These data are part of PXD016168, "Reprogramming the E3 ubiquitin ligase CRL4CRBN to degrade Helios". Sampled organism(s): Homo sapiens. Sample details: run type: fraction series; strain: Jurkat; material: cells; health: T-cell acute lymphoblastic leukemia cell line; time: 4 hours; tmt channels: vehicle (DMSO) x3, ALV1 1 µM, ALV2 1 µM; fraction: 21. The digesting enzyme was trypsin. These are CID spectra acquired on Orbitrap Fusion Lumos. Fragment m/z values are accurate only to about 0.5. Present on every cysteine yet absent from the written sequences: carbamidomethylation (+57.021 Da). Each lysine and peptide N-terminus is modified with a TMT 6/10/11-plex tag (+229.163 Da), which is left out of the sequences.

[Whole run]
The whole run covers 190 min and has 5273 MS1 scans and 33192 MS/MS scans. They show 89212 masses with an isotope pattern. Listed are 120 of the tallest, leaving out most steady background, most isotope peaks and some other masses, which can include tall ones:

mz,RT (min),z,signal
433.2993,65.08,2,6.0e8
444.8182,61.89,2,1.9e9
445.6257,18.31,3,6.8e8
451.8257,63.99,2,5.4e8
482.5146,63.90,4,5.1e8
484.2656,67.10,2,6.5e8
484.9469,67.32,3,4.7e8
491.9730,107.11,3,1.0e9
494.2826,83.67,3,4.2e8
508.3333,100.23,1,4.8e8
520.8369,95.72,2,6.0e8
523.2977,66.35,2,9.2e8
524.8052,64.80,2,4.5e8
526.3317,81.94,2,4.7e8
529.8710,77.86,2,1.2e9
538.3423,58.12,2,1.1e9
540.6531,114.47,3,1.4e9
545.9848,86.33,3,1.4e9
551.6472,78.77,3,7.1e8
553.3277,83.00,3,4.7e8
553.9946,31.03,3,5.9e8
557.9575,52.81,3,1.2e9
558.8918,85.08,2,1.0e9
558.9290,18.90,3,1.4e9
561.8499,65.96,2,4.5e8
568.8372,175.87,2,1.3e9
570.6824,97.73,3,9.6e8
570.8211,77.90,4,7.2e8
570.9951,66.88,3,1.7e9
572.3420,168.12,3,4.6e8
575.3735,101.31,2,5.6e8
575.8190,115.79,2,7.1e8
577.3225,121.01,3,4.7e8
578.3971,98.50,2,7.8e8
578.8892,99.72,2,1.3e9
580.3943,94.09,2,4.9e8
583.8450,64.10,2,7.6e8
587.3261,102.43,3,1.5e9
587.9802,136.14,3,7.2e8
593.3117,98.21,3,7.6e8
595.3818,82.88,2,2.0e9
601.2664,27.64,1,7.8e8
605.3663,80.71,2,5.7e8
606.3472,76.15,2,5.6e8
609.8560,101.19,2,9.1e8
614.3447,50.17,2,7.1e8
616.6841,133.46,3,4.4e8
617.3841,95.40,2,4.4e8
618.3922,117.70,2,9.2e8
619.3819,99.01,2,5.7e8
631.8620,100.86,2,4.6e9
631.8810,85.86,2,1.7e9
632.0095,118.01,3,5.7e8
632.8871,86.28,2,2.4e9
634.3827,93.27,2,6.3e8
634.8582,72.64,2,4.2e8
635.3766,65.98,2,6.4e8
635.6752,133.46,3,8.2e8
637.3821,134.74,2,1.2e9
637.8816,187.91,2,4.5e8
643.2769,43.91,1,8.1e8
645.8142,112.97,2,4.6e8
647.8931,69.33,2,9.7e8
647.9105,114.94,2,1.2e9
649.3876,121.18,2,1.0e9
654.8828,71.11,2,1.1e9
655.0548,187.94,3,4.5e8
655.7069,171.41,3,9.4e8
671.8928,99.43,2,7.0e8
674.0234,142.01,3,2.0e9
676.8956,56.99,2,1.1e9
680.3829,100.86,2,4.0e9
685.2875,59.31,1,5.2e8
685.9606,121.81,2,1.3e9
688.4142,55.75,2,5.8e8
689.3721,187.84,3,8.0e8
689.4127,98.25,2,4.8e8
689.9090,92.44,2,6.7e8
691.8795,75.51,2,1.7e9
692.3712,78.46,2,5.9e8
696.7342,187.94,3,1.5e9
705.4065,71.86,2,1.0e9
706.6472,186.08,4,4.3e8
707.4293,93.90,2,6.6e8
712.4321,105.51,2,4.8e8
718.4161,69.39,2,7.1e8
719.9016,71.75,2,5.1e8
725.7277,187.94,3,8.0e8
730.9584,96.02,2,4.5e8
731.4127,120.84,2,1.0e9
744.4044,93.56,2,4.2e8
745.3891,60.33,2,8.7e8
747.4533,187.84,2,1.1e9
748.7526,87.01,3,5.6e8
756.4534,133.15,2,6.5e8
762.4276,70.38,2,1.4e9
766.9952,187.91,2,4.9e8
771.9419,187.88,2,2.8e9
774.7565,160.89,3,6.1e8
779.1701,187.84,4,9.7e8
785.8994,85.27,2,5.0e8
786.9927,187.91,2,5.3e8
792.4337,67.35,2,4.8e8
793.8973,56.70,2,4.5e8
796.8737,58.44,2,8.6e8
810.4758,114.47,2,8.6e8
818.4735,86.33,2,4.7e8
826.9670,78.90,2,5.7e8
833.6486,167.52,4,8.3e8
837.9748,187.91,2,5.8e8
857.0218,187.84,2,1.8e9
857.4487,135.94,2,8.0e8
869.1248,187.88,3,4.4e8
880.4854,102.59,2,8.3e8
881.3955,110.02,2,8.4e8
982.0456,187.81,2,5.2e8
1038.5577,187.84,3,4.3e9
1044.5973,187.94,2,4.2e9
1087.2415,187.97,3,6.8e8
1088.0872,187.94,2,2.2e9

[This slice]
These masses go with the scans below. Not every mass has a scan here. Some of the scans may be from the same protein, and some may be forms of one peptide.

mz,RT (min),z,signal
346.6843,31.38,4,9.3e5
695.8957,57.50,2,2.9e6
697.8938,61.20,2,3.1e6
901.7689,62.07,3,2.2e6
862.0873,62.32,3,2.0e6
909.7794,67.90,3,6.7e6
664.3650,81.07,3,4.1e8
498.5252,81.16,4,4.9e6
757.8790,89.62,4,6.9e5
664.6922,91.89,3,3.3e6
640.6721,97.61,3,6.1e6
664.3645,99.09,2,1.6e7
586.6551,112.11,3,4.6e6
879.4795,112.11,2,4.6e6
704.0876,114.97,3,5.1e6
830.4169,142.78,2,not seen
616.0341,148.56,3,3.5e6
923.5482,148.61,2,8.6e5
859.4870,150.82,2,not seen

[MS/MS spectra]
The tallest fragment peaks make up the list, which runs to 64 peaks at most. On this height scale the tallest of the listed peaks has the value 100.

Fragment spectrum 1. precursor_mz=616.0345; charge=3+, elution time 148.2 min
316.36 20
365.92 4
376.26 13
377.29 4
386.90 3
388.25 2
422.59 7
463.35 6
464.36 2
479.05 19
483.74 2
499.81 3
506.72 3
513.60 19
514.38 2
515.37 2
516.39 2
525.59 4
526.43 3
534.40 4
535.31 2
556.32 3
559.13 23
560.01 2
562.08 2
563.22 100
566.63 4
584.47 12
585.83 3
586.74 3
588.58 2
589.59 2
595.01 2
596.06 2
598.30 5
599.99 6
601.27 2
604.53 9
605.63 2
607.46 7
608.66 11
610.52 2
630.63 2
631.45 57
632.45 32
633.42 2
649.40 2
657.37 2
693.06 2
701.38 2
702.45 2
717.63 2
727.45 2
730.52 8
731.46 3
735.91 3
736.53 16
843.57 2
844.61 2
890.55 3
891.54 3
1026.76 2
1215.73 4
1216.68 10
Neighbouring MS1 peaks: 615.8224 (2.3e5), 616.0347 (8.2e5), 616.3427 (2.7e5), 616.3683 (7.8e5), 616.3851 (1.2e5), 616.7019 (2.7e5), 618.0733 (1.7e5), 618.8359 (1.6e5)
Best hit: TALSVAALCVPASK
Match probability: 99%
Protein: Ankyrin repeat domain-containing protein 50 (ANKRD50, Q9ULJ7)
Fragment annotation:
316.36: y4^2
376.26: y1
377.29: y1+i
463.35: y2
464.36: y2+i
479.05: b8^2
515.37: b3
534.40: y3
535.31: y3+i
559.13: b9^2
584.47: b4-H2O
608.66: b10^2
631.45: y4
701.38: b5
730.52: y5
731.46: y5+i
735.91: b13^2
843.57: b7
890.55: y6
1215.73: b10

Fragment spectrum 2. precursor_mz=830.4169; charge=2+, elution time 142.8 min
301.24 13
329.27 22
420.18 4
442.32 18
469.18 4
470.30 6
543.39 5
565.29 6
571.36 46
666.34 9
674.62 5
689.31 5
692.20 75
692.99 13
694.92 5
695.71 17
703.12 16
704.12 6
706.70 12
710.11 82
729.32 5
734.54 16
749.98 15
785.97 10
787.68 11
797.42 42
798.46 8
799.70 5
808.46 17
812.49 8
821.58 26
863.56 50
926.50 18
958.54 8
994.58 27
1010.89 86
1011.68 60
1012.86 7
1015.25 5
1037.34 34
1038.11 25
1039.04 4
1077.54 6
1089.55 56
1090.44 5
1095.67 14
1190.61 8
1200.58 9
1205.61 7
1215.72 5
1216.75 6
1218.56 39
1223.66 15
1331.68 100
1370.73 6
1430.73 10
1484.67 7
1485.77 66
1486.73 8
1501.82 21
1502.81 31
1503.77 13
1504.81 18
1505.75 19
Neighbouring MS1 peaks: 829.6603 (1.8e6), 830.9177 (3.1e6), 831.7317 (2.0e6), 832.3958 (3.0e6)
Best hit: VLEYEMTQFDR
Match probability: 99%
Protein: Ankyrin repeat domain-containing protein 50 (ANKRD50, Q9ULJ7)
Fragment annotation:
301.24: a1
329.27: b1
420.18: y3-NH3
442.32: b2
543.39: a3
565.29: y4
571.36: b3
666.34: y5
734.54: b4
797.42: y6
798.46: y6+i
821.58: precursor-H2O^2
863.56: b5
926.50: y7
994.58: b6
1077.54: b7-H2O
1089.55: y8
1090.44: y8+i
1095.67: b7
1200.58: y9-H2O
1205.61: b8-H2O
1218.56: y9
1223.66: b8
1331.68: y10
1370.73: b9
1485.77: b10
1486.73: b10+i

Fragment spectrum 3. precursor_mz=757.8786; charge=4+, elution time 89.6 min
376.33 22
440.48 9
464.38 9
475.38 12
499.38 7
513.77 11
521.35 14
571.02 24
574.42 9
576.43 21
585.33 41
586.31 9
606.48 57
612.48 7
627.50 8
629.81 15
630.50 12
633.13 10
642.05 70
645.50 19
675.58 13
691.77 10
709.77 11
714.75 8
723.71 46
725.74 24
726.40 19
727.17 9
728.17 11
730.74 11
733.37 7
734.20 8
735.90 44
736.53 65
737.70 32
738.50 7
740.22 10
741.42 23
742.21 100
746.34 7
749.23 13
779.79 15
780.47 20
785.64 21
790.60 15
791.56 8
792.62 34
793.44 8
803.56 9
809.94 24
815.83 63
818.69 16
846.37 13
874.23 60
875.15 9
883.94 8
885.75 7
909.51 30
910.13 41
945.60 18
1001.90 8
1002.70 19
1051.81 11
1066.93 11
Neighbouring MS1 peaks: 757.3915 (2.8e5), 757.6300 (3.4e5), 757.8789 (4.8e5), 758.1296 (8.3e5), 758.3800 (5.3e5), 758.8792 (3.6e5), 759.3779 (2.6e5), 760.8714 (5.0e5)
Best hit: M[+15.9949]AHPSQENAAYLPDMAEHDVTVK
Match probability: 99%
Protein: Xaa-Arg dipeptidase (PM20D2, Q8IYS1)
Fragment annotation:
376.33: y1
475.38: y2
513.77: b7^2
571.02: b8^2
576.43: y3
585.33: b3
586.31: b3+i
606.48: b9^2
642.05: b10^2
675.58: y4
723.71: b11^2
735.90: y11^2
790.60: y5
791.56: y5+i
792.62: y12^2
815.83: y20^3
874.23: y13^2
909.51: y14^2 or y6-H2O
1001.90: y16^2
1051.81: b17^2
1066.93: y17^2

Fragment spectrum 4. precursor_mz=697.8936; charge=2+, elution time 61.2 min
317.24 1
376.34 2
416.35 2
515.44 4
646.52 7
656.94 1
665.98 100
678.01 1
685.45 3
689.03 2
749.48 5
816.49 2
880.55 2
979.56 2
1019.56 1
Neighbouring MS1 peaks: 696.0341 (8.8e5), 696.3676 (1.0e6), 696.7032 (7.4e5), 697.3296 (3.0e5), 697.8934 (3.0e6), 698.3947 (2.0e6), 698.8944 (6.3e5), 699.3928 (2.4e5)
Best hit: SVVMPM[+15.9949]EK
Match probability: 99%
Protein: Rab GTPase-binding effector protein 1 (RABEP1, Q15276)
Fragment annotation:
317.24: b1
376.34: y1
416.35: b2
515.44: b3
646.52: b4
689.03: precursor-H2O^2
749.48: y4
880.55: y5
1019.56: b7

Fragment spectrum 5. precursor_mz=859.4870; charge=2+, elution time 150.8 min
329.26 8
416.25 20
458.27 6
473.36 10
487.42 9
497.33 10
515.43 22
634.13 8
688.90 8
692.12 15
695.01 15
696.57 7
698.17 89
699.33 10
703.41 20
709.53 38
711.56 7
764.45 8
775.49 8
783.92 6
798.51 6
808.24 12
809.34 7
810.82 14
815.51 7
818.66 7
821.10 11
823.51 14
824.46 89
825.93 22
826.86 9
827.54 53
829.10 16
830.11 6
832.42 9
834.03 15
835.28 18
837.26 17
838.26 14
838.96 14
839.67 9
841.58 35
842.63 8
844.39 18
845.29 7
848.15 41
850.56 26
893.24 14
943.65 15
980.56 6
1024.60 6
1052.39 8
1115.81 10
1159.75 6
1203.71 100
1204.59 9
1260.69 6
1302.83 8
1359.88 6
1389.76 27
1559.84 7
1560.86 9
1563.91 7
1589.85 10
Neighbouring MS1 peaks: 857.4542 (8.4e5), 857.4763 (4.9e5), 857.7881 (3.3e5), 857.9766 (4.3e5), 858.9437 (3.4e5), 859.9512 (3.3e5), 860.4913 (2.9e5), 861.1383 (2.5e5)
Best hit: VSVPYPSSLLSPSR
Match probability: 90%
Protein: Peroxynitrite isomerase THAP4 (THAP4, Q8WY91)
Fragment annotation:
329.26: b1
416.25: b2
487.42: a3
497.33: b3-H2O
515.43: b3
775.49: b5
850.56: precursor-H2O^2
943.65: y9
1159.75: b9
1203.71: y11
1204.59: y11+i
1302.83: y12
1359.88: b11
1389.76: y13

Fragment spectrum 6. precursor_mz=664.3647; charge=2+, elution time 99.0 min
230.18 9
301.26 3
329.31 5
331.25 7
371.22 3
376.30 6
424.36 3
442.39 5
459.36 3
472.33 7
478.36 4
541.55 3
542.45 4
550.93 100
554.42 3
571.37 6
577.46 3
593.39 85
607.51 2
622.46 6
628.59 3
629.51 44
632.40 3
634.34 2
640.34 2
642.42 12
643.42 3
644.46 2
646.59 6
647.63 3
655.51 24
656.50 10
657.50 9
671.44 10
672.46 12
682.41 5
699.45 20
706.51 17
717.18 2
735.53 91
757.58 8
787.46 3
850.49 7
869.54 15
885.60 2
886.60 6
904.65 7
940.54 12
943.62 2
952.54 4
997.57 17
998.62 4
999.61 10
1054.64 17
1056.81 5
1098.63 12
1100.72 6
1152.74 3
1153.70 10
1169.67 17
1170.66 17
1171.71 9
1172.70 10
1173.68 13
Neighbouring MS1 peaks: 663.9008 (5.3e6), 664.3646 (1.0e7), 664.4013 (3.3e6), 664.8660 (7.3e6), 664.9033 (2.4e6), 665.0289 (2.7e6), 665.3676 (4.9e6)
Best hit: TFDLYANVR
Match probability: 99%
Protein: Isocitrate dehydrogenase [NAD] subunit alpha, mitochondrial (IDH3A, P50213)
Fragment annotation:
230.18: y4^2
331.25: b1
371.22: y3-NH3
442.39: y4-NH3
459.36: y4
478.36: b2
593.39: b3
622.46: y5
655.51: precursor-H2O^2
706.51: b4
735.53: y6
850.49: y7
869.54: b5
940.54: b6
997.57: y8
998.62: y8+i
1054.64: b7
1153.70: b8

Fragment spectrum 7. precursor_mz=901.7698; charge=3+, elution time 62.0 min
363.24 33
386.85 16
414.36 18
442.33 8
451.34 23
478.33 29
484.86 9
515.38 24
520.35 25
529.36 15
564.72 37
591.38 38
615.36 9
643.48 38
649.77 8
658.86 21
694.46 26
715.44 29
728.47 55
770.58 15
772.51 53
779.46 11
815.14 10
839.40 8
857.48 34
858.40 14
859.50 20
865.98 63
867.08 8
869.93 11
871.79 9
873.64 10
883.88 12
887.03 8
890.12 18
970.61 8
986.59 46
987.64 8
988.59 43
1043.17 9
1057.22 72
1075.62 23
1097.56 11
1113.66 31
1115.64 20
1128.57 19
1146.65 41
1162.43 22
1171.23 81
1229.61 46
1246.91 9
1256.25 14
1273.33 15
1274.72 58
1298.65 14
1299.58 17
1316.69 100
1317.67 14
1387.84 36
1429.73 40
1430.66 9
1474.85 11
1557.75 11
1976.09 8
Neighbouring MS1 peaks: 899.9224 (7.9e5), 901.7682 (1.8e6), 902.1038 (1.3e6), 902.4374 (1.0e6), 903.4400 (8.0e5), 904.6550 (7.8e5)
Best hit: ALTQEESSAQLSNEEEHLDSTR
Match probability: 99%
Protein: Rab GTPase-binding effector protein 1 (RABEP1, Q15276)
Fragment annotation:
363.24: y3
386.85: b5^2
414.36: b2
451.34: b6^2
478.33: y4
515.38: b3
520.35: y13^3
591.38: y5
615.36: y10^2
643.48: b4
649.77: y11-H2O^2
658.86: y11^2
694.46: b11^2
715.44: y12^2
728.47: y6
770.58: y13-H2O^2
772.51: b5
779.46: y13^2
815.14: y14^2
839.40: y7-H2O
857.48: y7
859.50: b14^2
873.64: a6
970.61: b7-H2O
986.59: y8
987.64: y8+i
988.59: b7 or b16^2
1057.22: b17^2
1075.62: b8
1097.56: y9-H2O
1113.66: b18^2
1115.64: y9
1128.57: b9-H2O
1146.65: b9
1171.23: b19^2
1229.61: y10
1256.25: b21-H2O^2
1274.72: b10
1298.65: y11-H2O
1299.58: y11-NH3
1316.69: y11
1317.67: y11+i
1387.84: b11
1429.73: y12
1430.66: y12+i
1474.85: b12
1557.75: y13
1976.09: b16

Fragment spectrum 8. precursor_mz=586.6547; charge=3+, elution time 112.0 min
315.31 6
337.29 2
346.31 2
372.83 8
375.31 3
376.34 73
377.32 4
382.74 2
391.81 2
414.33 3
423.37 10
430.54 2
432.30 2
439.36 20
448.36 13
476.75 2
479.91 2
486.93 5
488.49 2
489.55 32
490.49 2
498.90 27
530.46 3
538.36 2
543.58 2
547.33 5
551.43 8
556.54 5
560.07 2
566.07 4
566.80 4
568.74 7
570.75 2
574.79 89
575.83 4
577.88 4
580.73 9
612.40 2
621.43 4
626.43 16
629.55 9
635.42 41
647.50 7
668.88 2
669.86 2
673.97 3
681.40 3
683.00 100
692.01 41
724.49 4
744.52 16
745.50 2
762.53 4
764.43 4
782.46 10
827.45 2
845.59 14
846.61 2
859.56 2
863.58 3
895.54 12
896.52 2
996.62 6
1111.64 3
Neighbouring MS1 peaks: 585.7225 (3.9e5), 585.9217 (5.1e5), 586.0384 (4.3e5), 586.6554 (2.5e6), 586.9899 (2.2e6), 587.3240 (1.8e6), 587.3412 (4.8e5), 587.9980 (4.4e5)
Best hit: FSGCTLTDGTLK
Match probability: 99%
Protein: Vacuolar protein sorting-associated protein 53 homolog (VPS53, Q5VIR6)
Fragment annotation:
376.34: y1
423.37: y6-H2O^2
432.30: y6^2
439.36: b6-H2O^2
448.36: b6^2
489.55: y2
490.49: y2+i
498.90: b7^2
556.54: b8^2
580.73: precursor-H2O^3
626.43: b10-H2O^2
629.55: y4-H2O
635.42: b10^2
647.50: y4
681.40: b4
744.52: y5-H2O
745.50: y5-H2O+i
762.53: y5
764.43: b5-H2O
782.46: b5
845.59: y6-H2O
846.61: y6-H2O+i
863.58: y6
895.54: b6
896.52: b6+i
996.62: b7
1111.64: b8

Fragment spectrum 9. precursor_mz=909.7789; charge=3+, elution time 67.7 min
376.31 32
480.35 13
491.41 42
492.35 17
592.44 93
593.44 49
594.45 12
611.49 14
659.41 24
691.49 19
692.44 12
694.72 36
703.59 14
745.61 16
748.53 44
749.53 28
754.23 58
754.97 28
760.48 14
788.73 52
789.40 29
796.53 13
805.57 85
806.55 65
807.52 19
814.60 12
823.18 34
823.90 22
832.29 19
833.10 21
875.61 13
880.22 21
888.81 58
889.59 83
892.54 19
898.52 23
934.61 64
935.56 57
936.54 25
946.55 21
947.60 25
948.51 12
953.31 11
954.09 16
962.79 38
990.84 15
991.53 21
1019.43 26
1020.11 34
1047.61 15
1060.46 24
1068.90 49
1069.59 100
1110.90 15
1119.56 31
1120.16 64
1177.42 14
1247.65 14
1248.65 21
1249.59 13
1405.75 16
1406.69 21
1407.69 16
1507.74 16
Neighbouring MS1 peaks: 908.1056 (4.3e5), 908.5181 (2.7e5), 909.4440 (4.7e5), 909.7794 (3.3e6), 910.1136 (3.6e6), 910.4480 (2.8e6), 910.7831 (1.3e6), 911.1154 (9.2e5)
Best hit: AEASATDAGDESATSSIEGGVTDK
Match probability: 99%
Protein: Peroxynitrite isomerase THAP4 (THAP4, Q8WY91)
Fragment annotation:
376.31: y1
491.41: y2
492.35: y2+i
592.44: y3
593.44: y3+i
611.49: y10^2
659.41: b5
691.49: y4
703.59: b13^2
748.53: y5
754.23: b14^2
760.48: b6
788.73: b15-H2O^2
796.53: y14-H2O^2
805.57: y6
875.61: b7
934.61: y7
946.55: b8
990.84: b19^2
1047.61: y8
1068.90: b21^2
1247.65: b11
1405.75: b13

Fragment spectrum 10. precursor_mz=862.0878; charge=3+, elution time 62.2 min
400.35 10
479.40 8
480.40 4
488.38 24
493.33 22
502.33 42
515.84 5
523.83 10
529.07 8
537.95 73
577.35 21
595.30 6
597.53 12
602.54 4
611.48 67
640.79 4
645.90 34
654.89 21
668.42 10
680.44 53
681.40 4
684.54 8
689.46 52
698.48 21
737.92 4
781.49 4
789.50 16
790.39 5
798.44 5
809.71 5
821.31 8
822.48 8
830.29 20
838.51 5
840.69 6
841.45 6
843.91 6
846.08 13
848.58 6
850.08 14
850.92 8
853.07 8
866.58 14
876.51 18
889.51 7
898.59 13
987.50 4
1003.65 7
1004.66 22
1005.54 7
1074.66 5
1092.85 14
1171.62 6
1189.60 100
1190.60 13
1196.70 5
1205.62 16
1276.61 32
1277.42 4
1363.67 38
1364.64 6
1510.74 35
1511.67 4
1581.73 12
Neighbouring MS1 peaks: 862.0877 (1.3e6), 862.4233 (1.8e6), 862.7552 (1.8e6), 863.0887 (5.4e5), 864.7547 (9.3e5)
Best hit: GLPNGPTHAFSSPSESPDSTVDR
Match probability: 99%
Protein: Ankyrin repeat domain-containing protein 50 (ANKRD50, Q9ULJ7)
Fragment annotation:
400.35: b2
479.40: b3-H2O
502.33: b8^2
537.95: b9^2
577.35: y5
595.30: y11^2
611.48: b4
645.90: b11-H2O^2
654.89: b11^2
668.42: b5
689.46: b12-H2O^2
698.48: b12^2
737.92: b13-H2O^2
781.49: b14-H2O^2
789.50: y7
846.08: b15-H2O^2
848.58: b7-H2O
866.58: b7
876.51: y8
889.51: b16-H2O^2
898.59: b16^2
1003.65: b8
1004.66: b18^2
1074.66: b9
1092.85: y21^2
1171.62: y11-H2O
1189.60: y11
1190.60: y11+i
1196.70: b22-H2O^2
1205.62: b22^2
1276.61: y12
1277.42: y12+i
1363.67: y13
1364.64: y13+i
1510.74: y14
1511.67: y14+i
1581.73: y15

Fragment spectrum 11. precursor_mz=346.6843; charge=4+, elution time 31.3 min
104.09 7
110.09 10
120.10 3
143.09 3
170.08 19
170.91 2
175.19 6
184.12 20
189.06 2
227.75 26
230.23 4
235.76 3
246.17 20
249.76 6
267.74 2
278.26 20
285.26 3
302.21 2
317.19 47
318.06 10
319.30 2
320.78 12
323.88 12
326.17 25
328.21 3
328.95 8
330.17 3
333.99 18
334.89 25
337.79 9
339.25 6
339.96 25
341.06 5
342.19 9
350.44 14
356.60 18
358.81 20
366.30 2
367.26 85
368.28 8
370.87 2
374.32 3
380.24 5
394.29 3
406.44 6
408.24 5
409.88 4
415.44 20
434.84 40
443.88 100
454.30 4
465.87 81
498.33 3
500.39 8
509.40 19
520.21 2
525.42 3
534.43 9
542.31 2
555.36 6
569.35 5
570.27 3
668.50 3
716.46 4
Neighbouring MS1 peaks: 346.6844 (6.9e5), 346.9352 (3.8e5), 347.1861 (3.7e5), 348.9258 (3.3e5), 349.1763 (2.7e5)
Best hit: HMGLFDHAAR
Match probability: 99%
Protein: Isocitrate dehydrogenase [NAD] subunit alpha, mitochondrial (IDH3A, P50213)
Fragment annotation:
104.09: M immonium
110.09: H immonium
120.10: F immonium
175.19: y1
184.12: b1^2
227.75: y4^2
246.17: y2
278.26: b3^2
285.26: y5^2
317.19: y3
334.89: b4^2
339.25: a1
339.96: y9^3
342.19: precursor-H2O^4
358.81: y6^2
367.26: b1
368.28: b1+i
408.24: b5^2
415.44: y7^2
434.84: y8-H2O^2
443.88: y8^2
454.30: y4
465.87: b6^2
498.33: b2
500.39: y9-H2O^2
509.40: y9^2
534.43: b7^2
555.36: b3
569.35: y5
668.50: b4
716.46: y6

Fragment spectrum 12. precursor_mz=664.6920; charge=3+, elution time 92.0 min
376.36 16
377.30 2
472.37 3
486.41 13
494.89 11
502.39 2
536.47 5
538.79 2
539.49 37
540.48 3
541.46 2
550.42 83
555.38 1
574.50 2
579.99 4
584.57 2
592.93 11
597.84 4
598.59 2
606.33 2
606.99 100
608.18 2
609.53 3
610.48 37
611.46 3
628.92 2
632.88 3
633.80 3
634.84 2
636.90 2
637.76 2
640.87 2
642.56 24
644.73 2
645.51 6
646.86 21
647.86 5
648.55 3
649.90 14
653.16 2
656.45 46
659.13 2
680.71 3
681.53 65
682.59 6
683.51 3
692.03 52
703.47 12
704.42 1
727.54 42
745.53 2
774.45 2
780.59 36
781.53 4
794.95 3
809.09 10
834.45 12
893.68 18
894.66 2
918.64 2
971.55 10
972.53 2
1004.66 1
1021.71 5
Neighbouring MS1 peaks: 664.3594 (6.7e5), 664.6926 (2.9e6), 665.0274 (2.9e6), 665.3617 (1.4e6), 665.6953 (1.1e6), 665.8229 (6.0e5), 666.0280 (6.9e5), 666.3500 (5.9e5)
Best hit: TNEQ[+0.9840]MHQLVAAYK
Match probability: 85%
Could also be: TN[+0.9840]EQMHQLVAAYK (15%)
Protein: Annexin A6 (ANXA6, P08133)
Fragment annotation (best match):
376.36: y1
377.30: y1+i
486.41: b6^2
539.49: y2
540.48: y2+i
550.42: b7^2
574.50: b3
579.99: y8^2
606.99: b8^2
610.48: y3
611.46: y3+i
645.51: y9^2
656.45: b9^2
681.53: y4
682.59: y4+i
692.03: b10^2
703.47: b4
704.42: b4+i
727.54: b11^2
780.59: y5
781.53: y5+i
809.09: b12^2
834.45: b5
893.68: y6
894.66: y6+i
971.55: b6
972.53: b6+i
1021.71: y7

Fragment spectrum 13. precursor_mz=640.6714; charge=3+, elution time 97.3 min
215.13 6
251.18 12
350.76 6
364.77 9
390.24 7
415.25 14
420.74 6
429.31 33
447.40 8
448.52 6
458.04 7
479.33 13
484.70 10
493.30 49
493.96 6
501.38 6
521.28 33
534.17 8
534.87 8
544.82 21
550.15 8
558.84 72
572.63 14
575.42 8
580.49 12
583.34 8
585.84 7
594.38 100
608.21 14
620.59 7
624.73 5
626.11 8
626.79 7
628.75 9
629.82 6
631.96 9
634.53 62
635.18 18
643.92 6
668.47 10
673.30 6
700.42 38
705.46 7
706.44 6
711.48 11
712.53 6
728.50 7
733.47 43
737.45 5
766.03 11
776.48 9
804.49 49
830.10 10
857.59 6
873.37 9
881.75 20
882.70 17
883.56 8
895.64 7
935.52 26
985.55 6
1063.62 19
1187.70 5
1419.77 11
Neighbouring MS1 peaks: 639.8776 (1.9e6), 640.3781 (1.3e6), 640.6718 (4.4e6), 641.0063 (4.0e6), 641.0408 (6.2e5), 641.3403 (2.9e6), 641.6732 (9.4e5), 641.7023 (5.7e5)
Best hit: RDVQEQMAVLMQSR
Match probability: 99%
Protein: Rab GTPase-binding effector protein 1 (RABEP1, Q15276)
Fragment annotation:
251.18: b2^2
364.77: b4^2
390.24: y3
429.31: b5^2
493.30: b6^2
501.38: b2
521.28: y4
550.15: b7-H2O^2 or b7-NH3^2
558.84: b7^2
583.34: b3-NH3
594.38: b8^2
634.53: y5
643.92: b9^2
700.42: b10^2
711.48: b4-NH3
712.53: b4-NH3+i
728.50: b4
733.47: y6
766.03: b11^2
804.49: y7
830.10: b12^2
857.59: b5
873.37: b13^2
935.52: y8
985.55: b6
1063.62: y9
1187.70: b8
1419.77: y12

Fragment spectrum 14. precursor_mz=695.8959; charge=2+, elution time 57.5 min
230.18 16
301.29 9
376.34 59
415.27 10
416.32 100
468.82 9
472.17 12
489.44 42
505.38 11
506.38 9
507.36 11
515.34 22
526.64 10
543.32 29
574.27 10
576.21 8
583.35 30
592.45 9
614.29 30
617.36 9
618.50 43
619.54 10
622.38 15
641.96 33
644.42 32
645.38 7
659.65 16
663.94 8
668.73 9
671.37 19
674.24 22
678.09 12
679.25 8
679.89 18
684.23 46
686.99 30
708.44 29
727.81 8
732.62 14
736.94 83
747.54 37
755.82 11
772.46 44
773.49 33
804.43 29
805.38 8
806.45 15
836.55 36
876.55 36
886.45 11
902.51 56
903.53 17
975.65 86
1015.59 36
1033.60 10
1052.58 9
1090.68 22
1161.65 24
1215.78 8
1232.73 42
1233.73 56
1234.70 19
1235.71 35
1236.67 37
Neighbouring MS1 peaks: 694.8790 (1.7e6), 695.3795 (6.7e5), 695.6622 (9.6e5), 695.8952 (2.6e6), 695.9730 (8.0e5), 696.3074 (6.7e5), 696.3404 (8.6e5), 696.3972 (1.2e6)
Best hit: ADVEEEIK
Match probability: 99%
Protein: Rab GTPase-binding effector protein 1 (RABEP1, Q15276)
Fragment annotation:
301.29: b1
376.34: y1
416.32: b2
489.44: y2
515.34: b3
618.50: y3
619.54: y3+i
644.42: b4
645.38: b4+i
686.99: precursor-H2O^2
747.54: y4
876.55: y5
902.51: b6
903.53: b6+i
975.65: y6
1015.59: b7
1090.68: y7

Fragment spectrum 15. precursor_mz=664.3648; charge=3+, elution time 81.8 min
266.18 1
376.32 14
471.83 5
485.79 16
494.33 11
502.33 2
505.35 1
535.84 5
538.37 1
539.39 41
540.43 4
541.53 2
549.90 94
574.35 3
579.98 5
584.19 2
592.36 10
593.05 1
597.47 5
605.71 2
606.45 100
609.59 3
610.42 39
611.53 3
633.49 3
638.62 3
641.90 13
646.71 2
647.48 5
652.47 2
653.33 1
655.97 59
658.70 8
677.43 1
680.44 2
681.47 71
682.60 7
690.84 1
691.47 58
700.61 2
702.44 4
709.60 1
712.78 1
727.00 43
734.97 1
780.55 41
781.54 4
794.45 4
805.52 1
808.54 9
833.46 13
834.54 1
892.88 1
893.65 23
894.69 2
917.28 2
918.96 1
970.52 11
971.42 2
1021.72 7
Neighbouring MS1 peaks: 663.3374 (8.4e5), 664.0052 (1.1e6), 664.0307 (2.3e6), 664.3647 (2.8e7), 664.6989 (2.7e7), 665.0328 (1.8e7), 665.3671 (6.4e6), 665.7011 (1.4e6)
Compared with scan 12, this peptide measures about 0.98 Da lighter. The peaks in common include scan 12's y1, y2, y3, y4, y5, y6, y7 and y8^2.
Best hit: TNEQMHQLVAAYK
Match probability: 99%
Protein: Annexin A6 (ANXA6, P08133)
Fragment annotation:
376.32: y1
485.79: b6^2
539.39: y2
540.43: y2+i
549.90: b7^2
574.35: b3
579.98: y8^2
592.36: y3-H2O
597.47: b8-H2O^2
606.45: b8^2
610.42: y3
611.53: y3+i
655.97: b9^2
681.47: y4
682.60: y4+i
691.47: b10^2
702.44: b4
727.00: b11^2
780.55: y5
781.54: y5+i
808.54: b12^2
833.46: b5
834.54: b5+i
893.65: y6
894.69: y6+i
970.52: b6
971.42: b6+i
1021.72: y7

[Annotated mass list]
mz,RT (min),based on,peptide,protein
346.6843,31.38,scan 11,HMGLFDHAAR,IDH3A
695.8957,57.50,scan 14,ADVEEEIK,RABEP1
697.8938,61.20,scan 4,SVVMPM[+15.9949]EK,RABEP1
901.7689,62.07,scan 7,ALTQEESSAQLSNEEEHLDSTR,RABEP1
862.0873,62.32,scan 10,GLPNGPTHAFSSPSESPDSTVDR,ANKRD50
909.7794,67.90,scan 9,AEASATDAGDESATSSIEGGVTDK,THAP4
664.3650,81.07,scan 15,TNEQMHQLVAAYK,ANXA6
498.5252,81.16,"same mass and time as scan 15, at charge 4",TNEQMHQLVAAYK,ANXA6
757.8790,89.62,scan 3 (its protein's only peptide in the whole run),M[+15.9949]AHPSQENAAYLPDMAEHDVTVK,PM20D2 (rests on one peptide)
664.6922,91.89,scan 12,TNEQ[+0.9840]MHQLVAAYK (site uncertain),ANXA6
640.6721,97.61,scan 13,RDVQEQMAVLMQSR,RABEP1
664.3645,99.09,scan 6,TFDLYANVR,IDH3A
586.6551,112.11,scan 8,FSGCTLTDGTLK,VPS53
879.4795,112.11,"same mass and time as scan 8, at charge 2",FSGCTLTDGTLK,VPS53
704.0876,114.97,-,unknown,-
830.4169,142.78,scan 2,VLEYEMTQFDR,ANKRD50
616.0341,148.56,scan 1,TALSVAALCVPASK,ANKRD50
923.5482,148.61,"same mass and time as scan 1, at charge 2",TALSVAALCVPASK,ANKRD50
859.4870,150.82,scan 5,VSVPYPSSLLSPSR,THAP4

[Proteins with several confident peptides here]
- Scans 1, 2 and 10: 3 peptides of Ankyrin repeat domain-containing protein 50 (ANKRD50, Q9ULJ7). These scans cover residues 712-725, 1152-1174 and 1296-1306 of its 1429 residues.
- Scans 4, 7, 13 and 14: 4 peptides of Rab GTPase-binding effector protein 1 (RABEP1, Q15276). These scans cover residues 186-193, 338-345, 351-372 and 622-635 of its 862 residues.
- Scans 5 and 9: 2 peptides of Peroxynitrite isomerase THAP4 (THAP4, Q8WY91). These scans cover residues 190-213 and 400-413 of its 577 residues.
- Scans 6 and 11: 2 peptides of Isocitrate dehydrogenase [NAD] subunit alpha, mitochondrial (IDH3A, P50213). These scans cover residues 117-125 and 317-326 of its 366 residues.